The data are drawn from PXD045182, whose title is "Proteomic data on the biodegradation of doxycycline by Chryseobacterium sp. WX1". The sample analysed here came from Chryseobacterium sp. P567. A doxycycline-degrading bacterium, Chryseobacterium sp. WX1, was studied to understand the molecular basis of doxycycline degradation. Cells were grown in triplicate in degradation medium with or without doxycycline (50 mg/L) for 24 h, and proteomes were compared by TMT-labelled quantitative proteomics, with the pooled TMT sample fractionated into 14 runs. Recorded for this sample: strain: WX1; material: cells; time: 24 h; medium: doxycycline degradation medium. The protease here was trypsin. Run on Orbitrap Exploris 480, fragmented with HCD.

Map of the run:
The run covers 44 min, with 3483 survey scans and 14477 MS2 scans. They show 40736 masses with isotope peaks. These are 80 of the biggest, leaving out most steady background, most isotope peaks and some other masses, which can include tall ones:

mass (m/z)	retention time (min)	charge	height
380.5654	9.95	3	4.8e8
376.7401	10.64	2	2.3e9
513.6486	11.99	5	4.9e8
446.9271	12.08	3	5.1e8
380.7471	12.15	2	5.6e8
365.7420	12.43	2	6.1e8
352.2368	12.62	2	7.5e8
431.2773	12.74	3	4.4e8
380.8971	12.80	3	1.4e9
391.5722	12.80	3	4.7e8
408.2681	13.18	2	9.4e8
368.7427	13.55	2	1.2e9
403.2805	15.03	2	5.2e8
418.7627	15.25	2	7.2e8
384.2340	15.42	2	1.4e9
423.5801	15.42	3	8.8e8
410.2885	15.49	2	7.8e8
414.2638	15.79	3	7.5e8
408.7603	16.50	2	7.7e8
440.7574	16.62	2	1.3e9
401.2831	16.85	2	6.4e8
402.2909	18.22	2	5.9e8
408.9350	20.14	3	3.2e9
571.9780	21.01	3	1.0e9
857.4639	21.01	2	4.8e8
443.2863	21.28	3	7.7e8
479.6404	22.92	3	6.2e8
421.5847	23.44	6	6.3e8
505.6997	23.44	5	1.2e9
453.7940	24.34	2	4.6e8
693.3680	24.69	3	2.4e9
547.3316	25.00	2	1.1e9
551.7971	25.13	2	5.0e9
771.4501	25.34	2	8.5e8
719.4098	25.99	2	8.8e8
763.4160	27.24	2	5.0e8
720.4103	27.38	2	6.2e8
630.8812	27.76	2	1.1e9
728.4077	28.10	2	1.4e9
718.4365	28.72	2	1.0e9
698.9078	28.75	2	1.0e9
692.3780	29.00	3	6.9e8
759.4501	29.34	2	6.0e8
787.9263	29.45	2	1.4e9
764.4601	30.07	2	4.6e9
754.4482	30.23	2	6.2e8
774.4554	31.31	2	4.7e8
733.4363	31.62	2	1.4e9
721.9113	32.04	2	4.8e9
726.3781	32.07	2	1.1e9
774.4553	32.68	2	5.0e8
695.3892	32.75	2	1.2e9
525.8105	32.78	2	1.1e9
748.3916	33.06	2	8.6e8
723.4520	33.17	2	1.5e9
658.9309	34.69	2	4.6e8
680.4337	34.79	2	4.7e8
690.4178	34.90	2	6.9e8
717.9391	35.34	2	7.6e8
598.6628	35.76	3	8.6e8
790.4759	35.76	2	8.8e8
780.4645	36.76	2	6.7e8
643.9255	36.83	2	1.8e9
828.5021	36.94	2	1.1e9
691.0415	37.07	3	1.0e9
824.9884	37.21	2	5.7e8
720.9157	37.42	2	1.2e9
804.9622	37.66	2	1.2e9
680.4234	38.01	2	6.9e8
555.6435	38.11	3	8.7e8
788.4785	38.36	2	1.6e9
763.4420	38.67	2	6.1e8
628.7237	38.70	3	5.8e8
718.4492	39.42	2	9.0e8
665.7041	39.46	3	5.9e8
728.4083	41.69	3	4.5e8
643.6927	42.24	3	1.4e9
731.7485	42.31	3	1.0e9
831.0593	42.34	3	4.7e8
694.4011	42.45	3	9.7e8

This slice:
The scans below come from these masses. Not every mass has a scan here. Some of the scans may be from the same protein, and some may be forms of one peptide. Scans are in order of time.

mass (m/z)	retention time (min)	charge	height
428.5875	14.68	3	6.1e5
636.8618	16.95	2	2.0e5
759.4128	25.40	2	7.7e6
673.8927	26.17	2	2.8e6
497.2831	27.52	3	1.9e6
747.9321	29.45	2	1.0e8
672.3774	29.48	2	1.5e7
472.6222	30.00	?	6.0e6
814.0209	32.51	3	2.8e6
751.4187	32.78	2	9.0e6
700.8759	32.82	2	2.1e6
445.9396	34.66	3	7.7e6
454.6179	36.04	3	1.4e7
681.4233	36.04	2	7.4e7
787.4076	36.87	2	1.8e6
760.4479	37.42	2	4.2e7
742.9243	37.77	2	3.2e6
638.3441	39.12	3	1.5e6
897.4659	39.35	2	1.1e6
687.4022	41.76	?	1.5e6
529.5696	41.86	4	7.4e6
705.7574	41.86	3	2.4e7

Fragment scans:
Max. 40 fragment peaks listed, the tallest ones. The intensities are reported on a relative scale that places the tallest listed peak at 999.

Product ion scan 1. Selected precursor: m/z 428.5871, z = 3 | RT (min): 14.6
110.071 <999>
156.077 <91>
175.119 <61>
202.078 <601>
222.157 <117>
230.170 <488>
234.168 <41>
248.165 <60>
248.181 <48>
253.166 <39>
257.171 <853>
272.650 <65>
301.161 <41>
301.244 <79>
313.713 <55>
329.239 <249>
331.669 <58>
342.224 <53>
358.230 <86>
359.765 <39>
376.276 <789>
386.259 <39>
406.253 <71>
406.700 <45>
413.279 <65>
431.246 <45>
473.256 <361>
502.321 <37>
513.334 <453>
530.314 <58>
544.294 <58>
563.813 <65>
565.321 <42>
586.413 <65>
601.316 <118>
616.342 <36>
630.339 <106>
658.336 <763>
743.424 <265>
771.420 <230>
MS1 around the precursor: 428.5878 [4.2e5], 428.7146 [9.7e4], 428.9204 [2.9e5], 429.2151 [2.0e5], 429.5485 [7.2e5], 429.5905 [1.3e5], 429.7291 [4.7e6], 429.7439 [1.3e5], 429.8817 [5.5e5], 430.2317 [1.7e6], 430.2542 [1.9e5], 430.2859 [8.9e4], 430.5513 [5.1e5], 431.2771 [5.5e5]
Putative peptide: no reliable match

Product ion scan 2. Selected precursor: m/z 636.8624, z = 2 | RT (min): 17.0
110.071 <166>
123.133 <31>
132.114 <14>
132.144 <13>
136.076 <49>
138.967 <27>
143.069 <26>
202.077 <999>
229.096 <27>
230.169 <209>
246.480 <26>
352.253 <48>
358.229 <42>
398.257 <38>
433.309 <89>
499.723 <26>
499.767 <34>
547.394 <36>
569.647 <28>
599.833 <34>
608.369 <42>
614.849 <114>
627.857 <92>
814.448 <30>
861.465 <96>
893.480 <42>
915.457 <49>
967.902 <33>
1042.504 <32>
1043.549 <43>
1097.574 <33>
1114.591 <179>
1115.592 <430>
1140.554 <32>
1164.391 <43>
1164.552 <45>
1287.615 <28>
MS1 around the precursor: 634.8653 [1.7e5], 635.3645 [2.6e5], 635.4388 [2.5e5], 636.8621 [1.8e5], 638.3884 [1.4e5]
Putative peptide: no peptide assigned

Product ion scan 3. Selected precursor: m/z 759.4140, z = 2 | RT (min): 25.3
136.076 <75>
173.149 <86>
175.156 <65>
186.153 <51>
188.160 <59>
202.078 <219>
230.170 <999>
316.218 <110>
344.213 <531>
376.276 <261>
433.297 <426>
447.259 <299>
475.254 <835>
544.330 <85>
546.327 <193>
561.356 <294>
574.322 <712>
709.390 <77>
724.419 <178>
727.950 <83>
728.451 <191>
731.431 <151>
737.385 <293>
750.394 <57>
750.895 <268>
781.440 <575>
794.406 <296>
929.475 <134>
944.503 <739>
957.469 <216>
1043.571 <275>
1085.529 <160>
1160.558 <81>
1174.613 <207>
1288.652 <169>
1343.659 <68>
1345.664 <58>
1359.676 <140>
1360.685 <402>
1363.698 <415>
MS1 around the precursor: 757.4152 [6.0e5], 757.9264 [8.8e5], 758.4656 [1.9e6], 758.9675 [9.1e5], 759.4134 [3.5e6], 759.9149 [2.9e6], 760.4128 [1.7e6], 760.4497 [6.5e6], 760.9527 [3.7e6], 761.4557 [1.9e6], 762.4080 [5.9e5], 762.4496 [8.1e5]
Putative peptide: (+229.16)-NMVYGYQGK(+229.16)
ID confidence: 0.99
Alternatives: none
From: Periplasmic beta-glucosidase (bglX, A0A411DIK0, Chryseobacterium indologenes)
Peaks accounted for:
whole tag: 230.170
b2: 475.254
y6: 944.503
b3: 574.322
y5: 781.440
b1: 344.213
y2: 433.297
a2: 447.259
b5: 794.406
y3: 561.356
b4: 737.385
y7: 1043.571
p-NH3^2: 750.895
y1: 376.276
b6: 957.469
y8: 1174.613
a3: 546.327
y4: 724.419
b7: 1085.529
a6: 929.475
a1: 316.218
y3-NH3: 544.330
a4: 709.390
Imm-Y: 136.076

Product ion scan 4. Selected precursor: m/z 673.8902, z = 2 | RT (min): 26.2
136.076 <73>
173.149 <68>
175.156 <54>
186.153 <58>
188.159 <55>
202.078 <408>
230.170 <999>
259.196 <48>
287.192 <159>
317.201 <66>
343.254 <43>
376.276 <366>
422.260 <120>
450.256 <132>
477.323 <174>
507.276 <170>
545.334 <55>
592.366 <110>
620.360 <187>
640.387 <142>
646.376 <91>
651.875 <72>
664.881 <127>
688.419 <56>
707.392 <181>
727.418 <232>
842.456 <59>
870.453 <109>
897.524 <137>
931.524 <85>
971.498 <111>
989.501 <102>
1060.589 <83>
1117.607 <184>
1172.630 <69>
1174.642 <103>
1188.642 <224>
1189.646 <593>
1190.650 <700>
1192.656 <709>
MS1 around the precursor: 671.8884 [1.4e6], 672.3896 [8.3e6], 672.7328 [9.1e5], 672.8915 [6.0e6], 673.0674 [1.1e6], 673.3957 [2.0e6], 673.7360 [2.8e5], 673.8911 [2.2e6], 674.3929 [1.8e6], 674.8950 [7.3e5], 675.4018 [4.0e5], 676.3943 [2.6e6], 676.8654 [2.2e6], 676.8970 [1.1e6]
Putative peptide: (+229.16)-GYGLSYTK(+229.16)
ID confidence: 0.99
Alternatives: none
From: Periplasmic beta-glucosidase (bglX, A0A411DIK0, Chryseobacterium indologenes)
Peaks accounted for:
whole tag: 230.170
y1: 376.276
y4: 727.418
b4: 620.360
b5: 707.392
y2: 477.323
b3: 507.276
b1: 287.192
y3: 640.387
y6: 897.524
b2: 450.256
p-H2O^2: 664.881
a2: 422.260
b7: 971.498
a4: 592.366
b6: 870.453
y7: 1060.589
Imm-Y: 136.076
a6: 842.456
a1: 259.196

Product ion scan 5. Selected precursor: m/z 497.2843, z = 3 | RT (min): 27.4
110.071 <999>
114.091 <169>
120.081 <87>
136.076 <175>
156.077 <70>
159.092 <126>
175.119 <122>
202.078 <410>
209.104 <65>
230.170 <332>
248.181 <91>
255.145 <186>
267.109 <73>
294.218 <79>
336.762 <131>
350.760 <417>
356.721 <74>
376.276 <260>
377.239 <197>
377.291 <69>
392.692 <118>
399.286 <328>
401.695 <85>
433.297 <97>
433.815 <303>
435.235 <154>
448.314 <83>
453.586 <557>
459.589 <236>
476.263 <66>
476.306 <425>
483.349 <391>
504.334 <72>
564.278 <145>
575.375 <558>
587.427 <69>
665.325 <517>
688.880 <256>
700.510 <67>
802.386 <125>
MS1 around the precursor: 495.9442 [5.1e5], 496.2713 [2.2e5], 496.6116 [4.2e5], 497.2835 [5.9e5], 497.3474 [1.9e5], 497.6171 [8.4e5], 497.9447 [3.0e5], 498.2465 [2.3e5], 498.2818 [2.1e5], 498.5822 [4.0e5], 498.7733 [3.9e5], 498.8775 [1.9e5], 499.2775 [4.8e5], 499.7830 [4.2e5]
Putative peptide: (+229.16)-LFVVHTEYPR
ID confidence: 0.95
Alternatives: none
From: Uncharacterized protein (AOB46_01325, A0A0N0IXZ2, Chryseobacterium indologenes)
Peaks accounted for:
Imm-H: 110.071
y5: 665.325
whole tag: 230.170
y2-NH3: 255.145
Imm-Y: 136.076
y3: 435.235
y4: 564.278
y6: 802.386
y1: 175.119
y6-H2O^2: 392.692
Imm-F: 120.081
y6^2: 401.695

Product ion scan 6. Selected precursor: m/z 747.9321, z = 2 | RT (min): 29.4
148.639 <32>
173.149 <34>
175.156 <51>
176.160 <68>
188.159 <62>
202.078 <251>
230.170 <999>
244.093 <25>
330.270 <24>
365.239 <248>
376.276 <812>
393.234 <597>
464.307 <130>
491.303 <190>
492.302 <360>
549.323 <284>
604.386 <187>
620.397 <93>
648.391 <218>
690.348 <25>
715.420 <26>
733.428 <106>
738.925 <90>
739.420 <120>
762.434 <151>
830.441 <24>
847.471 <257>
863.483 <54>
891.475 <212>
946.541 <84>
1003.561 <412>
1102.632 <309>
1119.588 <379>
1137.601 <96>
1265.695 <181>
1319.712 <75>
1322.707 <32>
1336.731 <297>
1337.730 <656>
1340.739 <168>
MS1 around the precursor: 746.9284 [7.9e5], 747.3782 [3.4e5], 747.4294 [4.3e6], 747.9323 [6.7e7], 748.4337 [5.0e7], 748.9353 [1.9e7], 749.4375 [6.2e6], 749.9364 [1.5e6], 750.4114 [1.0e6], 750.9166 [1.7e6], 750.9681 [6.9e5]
Putative peptide: (+229.16)-YVGVNELDK(+229.16)
ID confidence: 0.99
Alternatives: none
From: Signal recognition particle receptor FtsY (ftsY, A0A1N7LSQ4, Chryseobacterium gambrini)
Peaks accounted for:
whole tag: 230.170
y1: 376.276
b1: 393.234
y7: 1003.561
b8: 1119.588
b2: 492.302
y8: 1102.632
b3: 549.323
y5: 847.471
a1: 365.239
b4: 648.391
b6: 891.475
y2: 491.303
y3: 604.386
b5: 762.434
a2: 464.307
p-NH3^2: 739.420
y4: 733.428
a4: 620.397
p-H2O^2: 738.925
y6: 946.541
a6: 863.483
y4-H2O: 715.420
internal-NE: 244.093
y5-NH3: 830.441

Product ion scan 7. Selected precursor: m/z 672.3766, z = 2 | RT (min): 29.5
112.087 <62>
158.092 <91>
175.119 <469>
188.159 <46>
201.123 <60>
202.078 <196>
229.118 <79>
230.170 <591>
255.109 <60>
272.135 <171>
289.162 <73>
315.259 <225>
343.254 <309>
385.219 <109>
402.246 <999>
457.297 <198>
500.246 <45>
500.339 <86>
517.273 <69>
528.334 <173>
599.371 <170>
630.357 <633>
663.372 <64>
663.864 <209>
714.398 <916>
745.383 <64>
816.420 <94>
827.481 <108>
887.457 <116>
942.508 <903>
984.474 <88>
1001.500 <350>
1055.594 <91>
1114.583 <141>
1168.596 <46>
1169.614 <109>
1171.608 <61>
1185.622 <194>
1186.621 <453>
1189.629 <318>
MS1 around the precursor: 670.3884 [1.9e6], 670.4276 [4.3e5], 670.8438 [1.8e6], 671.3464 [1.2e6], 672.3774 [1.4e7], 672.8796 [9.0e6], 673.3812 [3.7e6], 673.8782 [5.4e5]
Putative peptide: (+229.16)-LNAADIDLNR
ID confidence: 0.99
Alternatives: none
From: Peptidase M14 (EU348_02670, A0A411DIB6, Chryseobacterium indologenes)
Peaks accounted for:
y3: 402.246
b5: 714.398
b7: 942.508
y5: 630.357
whole tag: 230.170
y1: 175.119
y9: 1001.500
b1: 343.254
a1: 315.259
p-NH3^2: 663.864
b2: 457.297
b3: 528.334
y2-NH3: 272.135
b4: 599.371
y8: 887.457
y3-NH3: 385.219
b6: 827.481
y7: 816.420
y1-NH3: 158.092
b8: 1055.594
y9-NH3: 984.474
a3: 500.339
internal-DI: 229.118
y2: 289.162
y4: 517.273
y6: 745.383
p-H2O^2: 663.372
Imm-R-NH3: 112.087
internal-DI-CO: 201.123
y4-NH3: 500.246

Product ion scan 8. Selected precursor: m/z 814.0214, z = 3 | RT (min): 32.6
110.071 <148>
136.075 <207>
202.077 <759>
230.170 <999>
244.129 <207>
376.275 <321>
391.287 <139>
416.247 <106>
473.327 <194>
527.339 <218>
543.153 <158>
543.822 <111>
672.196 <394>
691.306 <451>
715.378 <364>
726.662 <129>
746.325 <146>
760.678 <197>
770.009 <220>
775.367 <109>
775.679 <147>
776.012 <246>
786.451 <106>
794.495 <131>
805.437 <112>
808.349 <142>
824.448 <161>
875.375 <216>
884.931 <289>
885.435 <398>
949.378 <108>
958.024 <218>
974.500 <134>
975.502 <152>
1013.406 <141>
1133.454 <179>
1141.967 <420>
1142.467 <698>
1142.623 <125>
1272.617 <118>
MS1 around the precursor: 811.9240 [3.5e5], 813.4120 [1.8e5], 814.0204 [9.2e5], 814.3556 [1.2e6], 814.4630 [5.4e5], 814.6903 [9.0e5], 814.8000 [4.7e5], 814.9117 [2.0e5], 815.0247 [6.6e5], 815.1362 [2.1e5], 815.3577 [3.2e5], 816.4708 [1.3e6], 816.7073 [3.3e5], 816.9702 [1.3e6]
Putative peptide: (+229.16)-WC(+57.02)DEELAK(+229.16)YDEEEED plus a sodium ion in place of a proton (+21.982 Da), site not determined
ID confidence: 0.40
Alternatives: none
From: Uncharacterized protein (AOB46_01325, A0A0N0IXZ2, Chryseobacterium indologenes), if the peptide is right
Peaks accounted for:
whole tag: 230.170
b3: 691.306
b10^2+i: 885.435
y5: 672.196
b10^2: 884.931
y12^2: 875.375
Imm-Y: 136.075
y4: 543.153
y10^2: 746.325
p-NH3^3: 808.349
b5: 949.378
b1: 416.247

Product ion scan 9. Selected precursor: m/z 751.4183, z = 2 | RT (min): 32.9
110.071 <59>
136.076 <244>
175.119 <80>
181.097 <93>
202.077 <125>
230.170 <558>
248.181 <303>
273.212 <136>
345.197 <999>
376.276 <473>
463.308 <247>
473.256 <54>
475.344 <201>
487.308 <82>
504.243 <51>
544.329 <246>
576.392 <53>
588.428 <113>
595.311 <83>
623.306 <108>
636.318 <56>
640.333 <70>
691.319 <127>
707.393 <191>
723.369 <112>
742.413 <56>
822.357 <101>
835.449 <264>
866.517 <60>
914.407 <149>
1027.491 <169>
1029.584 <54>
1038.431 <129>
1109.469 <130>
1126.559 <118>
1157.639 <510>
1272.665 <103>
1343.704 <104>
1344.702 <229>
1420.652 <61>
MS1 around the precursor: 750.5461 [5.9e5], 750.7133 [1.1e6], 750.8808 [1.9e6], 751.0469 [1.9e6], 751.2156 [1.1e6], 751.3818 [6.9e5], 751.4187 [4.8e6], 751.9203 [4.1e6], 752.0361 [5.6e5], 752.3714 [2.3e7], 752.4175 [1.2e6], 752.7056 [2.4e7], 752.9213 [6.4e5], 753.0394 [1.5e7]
Putative peptide: (+229.16)-N(+0.98)GAYDYLVK(+229.16)
ID confidence: 0.99
Alternatives: none
From: Sigma-54-dependent Fis family transcriptional regulator (EU348_17170, A0A411DR60, Chryseobacterium indologenes)
Peaks accounted for:
b1: 345.197
whole tag: 230.170
y8: 1157.639
y1: 376.276
Imm-Y: 136.076
y2: 475.344
b7: 1027.491
b6: 914.407
b8: 1126.559
y3: 588.428
y5: 866.517
b4: 636.318
p-H2O^2: 742.413
y6: 1029.584
b3: 473.256

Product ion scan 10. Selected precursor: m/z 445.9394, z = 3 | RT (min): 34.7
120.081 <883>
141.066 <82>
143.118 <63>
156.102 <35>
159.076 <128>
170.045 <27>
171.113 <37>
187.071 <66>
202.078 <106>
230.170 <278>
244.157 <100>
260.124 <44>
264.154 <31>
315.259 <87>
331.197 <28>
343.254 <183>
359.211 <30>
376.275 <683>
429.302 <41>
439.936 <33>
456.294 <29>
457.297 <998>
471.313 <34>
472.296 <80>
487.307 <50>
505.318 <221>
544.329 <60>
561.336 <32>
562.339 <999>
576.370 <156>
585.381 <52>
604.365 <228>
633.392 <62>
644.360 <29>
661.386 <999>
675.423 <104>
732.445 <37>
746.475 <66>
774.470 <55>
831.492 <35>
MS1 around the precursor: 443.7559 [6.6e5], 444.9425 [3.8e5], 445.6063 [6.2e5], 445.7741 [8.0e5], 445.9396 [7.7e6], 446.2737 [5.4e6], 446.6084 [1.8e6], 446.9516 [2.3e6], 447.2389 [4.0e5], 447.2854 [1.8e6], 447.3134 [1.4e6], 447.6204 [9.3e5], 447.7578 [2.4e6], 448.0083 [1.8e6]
Putative peptide: (+229.16)-INFGLGEK(+229.16)
ID confidence: 0.99
Alternatives: none
From: Glutamine--tRNA ligase (EU348_03950, A0A411DJ36, Chryseobacterium indologenes)
Peaks accounted for:
y3: 562.339
b4: 661.386
b2: 457.297
Imm-F: 120.081
y1: 376.275
whole tag: 230.170
b3: 604.365
y2: 505.318
b1: 343.254
a3: 576.370
internal-GE-CO: 159.076
y4: 675.423
y2-H2O^2: 244.157
a1: 315.259
a5: 746.475
internal-GE: 187.071
internal-GL-CO: 143.118
a4: 633.392
y3-H2O: 544.329
b5: 774.470
y2-H2O: 487.307
a2: 429.302
internal-GL: 171.113
y5: 732.445
b6: 831.492
p-H2O^3: 439.936
b4-NH3: 644.360

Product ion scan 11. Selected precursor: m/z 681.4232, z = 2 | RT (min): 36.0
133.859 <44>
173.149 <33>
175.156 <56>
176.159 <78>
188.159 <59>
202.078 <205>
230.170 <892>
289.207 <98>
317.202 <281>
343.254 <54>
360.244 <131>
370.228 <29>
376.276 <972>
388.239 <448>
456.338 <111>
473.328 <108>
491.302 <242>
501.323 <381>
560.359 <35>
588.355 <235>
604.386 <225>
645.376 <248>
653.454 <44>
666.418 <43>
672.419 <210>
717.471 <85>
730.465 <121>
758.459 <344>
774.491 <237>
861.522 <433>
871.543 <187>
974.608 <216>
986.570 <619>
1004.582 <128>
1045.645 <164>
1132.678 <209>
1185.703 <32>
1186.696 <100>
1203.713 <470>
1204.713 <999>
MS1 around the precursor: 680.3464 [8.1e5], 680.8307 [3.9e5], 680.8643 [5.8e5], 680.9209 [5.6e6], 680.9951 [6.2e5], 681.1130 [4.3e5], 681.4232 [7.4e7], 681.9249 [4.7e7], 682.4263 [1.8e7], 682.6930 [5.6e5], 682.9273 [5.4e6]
Putative peptide: (+229.16)-SALSGLLDK(+229.16)
ID confidence: 0.99
Alternatives: none
From: tRNA modification GTPase MnmE (mnmE, A0A411DKM1, Chryseobacterium indologenes)
Peaks accounted for:
y1: 376.276
whole tag: 230.170
b8: 986.570
b2: 388.239
y6: 861.522
b3: 501.323
b6: 758.459
b1: 317.202
b5: 645.376
y2: 491.302
y5: 774.491
b4: 588.355
y3: 604.386
y7: 974.608
p-H2O^2: 672.419
b7: 871.543
y8: 1045.645
a2: 360.244
a6: 730.465
a3: 473.328
a1: 289.207
y4: 717.471
a4: 560.359
b2-H2O: 370.228

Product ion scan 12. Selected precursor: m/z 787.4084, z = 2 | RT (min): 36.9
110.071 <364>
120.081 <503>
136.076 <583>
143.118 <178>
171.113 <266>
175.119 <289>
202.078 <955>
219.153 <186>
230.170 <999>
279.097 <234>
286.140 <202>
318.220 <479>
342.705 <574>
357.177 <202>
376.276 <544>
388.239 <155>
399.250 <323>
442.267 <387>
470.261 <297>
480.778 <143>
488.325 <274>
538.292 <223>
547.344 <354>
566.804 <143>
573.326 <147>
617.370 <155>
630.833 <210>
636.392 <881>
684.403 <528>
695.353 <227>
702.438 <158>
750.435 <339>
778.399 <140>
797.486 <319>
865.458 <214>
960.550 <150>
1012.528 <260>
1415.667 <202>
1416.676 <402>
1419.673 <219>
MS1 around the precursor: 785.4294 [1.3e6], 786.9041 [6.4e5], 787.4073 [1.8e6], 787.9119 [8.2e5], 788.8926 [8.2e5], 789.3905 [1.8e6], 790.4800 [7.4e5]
Putative peptide: YDLGLFDNPYK(+229.16)
ID confidence: 0.99
Alternatives: none
From: Periplasmic beta-glucosidase (bglX, A0A411DIK0, Chryseobacterium indologenes)
Peaks accounted for:
whole tag: 230.170
y3: 636.392
Imm-Y: 136.076
y1: 376.276
Imm-F: 120.081
y4: 750.435
y6: 1012.528
b2: 279.097
y5: 865.458
internal-DLG: 286.140
p-H2O^2: 778.399

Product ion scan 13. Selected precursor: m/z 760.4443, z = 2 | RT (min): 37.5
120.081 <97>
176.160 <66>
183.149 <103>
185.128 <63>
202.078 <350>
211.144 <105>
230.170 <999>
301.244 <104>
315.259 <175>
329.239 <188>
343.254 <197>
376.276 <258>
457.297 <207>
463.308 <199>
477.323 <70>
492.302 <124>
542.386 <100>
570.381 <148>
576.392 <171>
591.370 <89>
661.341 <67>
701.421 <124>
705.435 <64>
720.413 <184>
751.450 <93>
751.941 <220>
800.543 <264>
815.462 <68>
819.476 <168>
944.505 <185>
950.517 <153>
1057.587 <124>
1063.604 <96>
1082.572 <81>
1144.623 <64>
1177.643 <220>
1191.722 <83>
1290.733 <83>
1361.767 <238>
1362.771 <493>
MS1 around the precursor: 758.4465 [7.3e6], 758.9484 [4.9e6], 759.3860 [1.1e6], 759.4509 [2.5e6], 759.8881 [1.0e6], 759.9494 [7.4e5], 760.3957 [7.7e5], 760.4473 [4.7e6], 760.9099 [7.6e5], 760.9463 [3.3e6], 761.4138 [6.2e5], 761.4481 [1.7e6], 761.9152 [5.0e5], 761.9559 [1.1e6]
Putative peptide: (+229.16)-INLMNELSK(+229.16)
ID confidence: 0.90
Alternatives: none
From: Signal recognition particle receptor FtsY (ftsY, A0A1N7LSQ4, Chryseobacterium gambrini)
Peaks accounted for:
whole tag: 230.170
y1: 376.276
y8: 1177.643
p-NH3^2: 751.941
b2: 457.297
y2: 463.308
b1: 343.254
b6: 944.505
a1: 315.259
y3: 576.392
y5: 819.476
y6: 950.517
b3: 570.381
b4: 701.421
b7: 1057.587
a3: 542.386
y7: 1063.604
p-H2O^2: 751.450
b5: 815.462
b8: 1144.623
y4: 705.435
Probably mixed in: (+229.16)-VYVEPLLTK(+229.16) [z=2] - y2 477.323, b2 492.302, b3 591.370, b4 720.413, y5 800.543, y8 1191.722

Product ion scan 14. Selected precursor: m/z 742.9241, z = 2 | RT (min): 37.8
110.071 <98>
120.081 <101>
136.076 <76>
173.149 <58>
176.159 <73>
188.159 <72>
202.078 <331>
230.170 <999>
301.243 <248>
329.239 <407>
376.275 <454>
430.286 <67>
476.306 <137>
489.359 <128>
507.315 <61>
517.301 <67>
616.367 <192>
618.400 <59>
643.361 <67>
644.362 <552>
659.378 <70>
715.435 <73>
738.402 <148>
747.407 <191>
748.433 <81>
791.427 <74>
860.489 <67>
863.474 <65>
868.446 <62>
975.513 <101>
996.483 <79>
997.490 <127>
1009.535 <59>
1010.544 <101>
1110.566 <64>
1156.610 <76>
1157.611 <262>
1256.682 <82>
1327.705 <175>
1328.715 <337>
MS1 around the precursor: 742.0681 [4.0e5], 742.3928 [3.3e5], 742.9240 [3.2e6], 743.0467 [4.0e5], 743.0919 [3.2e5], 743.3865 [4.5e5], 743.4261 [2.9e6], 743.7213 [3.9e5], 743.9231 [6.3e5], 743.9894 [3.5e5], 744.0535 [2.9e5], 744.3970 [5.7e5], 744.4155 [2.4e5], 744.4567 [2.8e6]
Putative peptide: (+229.16)-VFFDEELK(+229.16)
ID confidence: 0.99
Alternatives: none
From: Outer membrane protein assembly factor (EU348_22005, A0A411DTM6, Chryseobacterium indologenes)
Peaks accounted for:
whole tag: 230.170
y1: 376.275
b1: 329.239
a1: 301.243
b4: 738.402
b2: 476.306
y2: 489.359
Imm-F: 120.081
b6: 996.483
y7: 1156.610
y6: 1009.535
y3: 618.400

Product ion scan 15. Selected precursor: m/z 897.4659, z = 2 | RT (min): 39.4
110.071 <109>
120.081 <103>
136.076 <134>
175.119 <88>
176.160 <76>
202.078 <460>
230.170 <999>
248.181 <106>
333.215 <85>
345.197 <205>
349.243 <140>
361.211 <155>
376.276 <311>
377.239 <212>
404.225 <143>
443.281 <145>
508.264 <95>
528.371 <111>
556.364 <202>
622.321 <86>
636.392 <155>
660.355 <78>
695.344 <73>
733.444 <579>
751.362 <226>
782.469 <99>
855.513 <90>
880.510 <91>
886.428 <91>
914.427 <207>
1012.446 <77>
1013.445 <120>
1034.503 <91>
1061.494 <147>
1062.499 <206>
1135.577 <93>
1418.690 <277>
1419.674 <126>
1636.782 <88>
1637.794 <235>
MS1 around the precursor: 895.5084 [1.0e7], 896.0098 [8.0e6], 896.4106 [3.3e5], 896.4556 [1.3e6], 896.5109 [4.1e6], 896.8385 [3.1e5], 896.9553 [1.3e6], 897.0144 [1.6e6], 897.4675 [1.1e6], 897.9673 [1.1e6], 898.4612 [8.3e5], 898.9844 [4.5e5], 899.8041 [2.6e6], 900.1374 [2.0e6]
Putative peptide: (+229.16)-MFNEYFPPYK(+229.16)
ID confidence: 0.99
Alternatives: none
From: Periplasmic beta-glucosidase (bglX, A0A411DIK0, Chryseobacterium indologenes)
Peaks accounted for:
whole tag: 230.170
y4: 733.444
y1: 376.276
b4: 751.362
b5: 914.427
b1: 361.211
y3: 636.392
b6: 1061.494
Imm-Y: 136.076
Imm-F: 120.081
a5: 886.428
y5: 880.510
b3: 622.321
a1: 333.215

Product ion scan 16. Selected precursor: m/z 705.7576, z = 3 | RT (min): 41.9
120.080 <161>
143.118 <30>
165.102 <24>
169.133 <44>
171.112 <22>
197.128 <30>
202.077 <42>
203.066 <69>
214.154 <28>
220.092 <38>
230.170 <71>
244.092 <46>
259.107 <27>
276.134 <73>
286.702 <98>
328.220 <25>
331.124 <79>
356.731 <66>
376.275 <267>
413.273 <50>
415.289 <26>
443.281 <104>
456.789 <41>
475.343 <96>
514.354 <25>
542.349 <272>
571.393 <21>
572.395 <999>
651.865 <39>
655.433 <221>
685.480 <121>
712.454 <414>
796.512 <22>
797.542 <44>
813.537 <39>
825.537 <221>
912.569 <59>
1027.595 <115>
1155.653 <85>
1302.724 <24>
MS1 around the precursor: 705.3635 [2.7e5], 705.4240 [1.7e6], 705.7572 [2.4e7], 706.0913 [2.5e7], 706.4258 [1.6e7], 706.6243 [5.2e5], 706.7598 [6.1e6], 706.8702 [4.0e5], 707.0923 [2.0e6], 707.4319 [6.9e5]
Putative peptide: (+229.16)-GGVVIGISDQFQIPVK(+229.16)
ID confidence: 0.99
Alternatives: none
From: Signal recognition particle receptor FtsY (ftsY, A0A1N7LSQ4, Chryseobacterium gambrini)
Peaks accounted for:
y3: 572.395
b6: 712.454
b4: 542.349
y1: 376.275
b7: 825.537
b5: 655.433
Imm-F: 120.080
y4: 685.480
b9: 1027.595
b3: 443.281
y3^2: 286.702
y2: 475.343
b10: 1155.653
internal-SDQ: 331.124
internal-QF: 276.134
whole tag: 230.170
internal-SD: 203.066
b8: 912.569
internal-DQ: 244.092
internal-PV-CO: 169.133
a7: 797.542
y5: 813.537
internal-PV: 197.128
internal-IG-CO: 143.118
a3: 415.289
a4: 514.354
b11: 1302.724
y5-NH3: 796.512
internal-IG: 171.112

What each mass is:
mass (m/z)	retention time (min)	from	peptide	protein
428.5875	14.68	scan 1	not assigned	-
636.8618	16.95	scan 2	not assigned	-
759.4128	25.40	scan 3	(+229.16)-NMVYGYQGK(+229.16)	bglX
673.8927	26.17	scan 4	(+229.16)-GYGLSYTK(+229.16)	bglX
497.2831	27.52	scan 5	(+229.16)-LFVVHTEYPR	Uncharacterized protein (A0A0N0IXZ2)
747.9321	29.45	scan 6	(+229.16)-YVGVNELDK(+229.16)	ftsY
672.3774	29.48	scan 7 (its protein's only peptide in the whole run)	(+229.16)-LNAADIDLNR	Peptidase M14 (A0A411DIB6) (rests on one peptide)
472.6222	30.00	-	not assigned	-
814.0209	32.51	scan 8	(+229.16)-WC(+57.02)DEELAK(+229.16)YDEEEED + a sodium ion in place of a proton (+21.982 Da) (site open) (only a guess)	Uncharacterized protein (A0A0N0IXZ2), if the peptide is right
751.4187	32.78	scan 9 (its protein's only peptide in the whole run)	(+229.16)-N(+0.98)GAYDYLVK(+229.16)	Sigma-54-dependent Fis family transcriptional regulator (A0A411DR60) (rests on one peptide)
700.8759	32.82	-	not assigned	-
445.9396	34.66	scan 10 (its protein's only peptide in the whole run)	(+229.16)-INFGLGEK(+229.16)	Glutamine--tRNA ligase (A0A411DJ36) (rests on one peptide)
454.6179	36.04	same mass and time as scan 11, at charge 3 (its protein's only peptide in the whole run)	(+229.16)-SALSGLLDK(+229.16)	mnmE (rests on one peptide)
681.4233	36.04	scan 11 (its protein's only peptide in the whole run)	(+229.16)-SALSGLLDK(+229.16)	mnmE (rests on one peptide)
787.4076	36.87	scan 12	YDLGLFDNPYK(+229.16)	bglX
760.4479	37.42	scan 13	(+229.16)-INLMNELSK(+229.16)	ftsY
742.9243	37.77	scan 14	(+229.16)-VFFDEELK(+229.16)	Outer membrane protein assembly factor (A0A411DTM6)
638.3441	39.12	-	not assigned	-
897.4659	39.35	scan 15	(+229.16)-MFNEYFPPYK(+229.16)	bglX
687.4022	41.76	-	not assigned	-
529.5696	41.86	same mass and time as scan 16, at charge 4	(+229.16)-GGVVIGISDQFQIPVK(+229.16)	ftsY
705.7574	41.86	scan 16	(+229.16)-GGVVIGISDQFQIPVK(+229.16)	ftsY

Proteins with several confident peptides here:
- Scans 3, 4, 12 and 15: 4 peptides of Periplasmic beta-glucosidase (bglX, A0A411DIK0, Chryseobacterium indologenes). These scans cover residues 195-203, 240-249, 361-371 and 652-659 of its 775 residues.
- Scans 6, 13 and 16: 3 peptides of Signal recognition particle receptor FtsY (ftsY, A0A1N7LSQ4, Chryseobacterium gambrini). These scans cover residues 79-87, 212-220 and 275-290 of its 317 residues.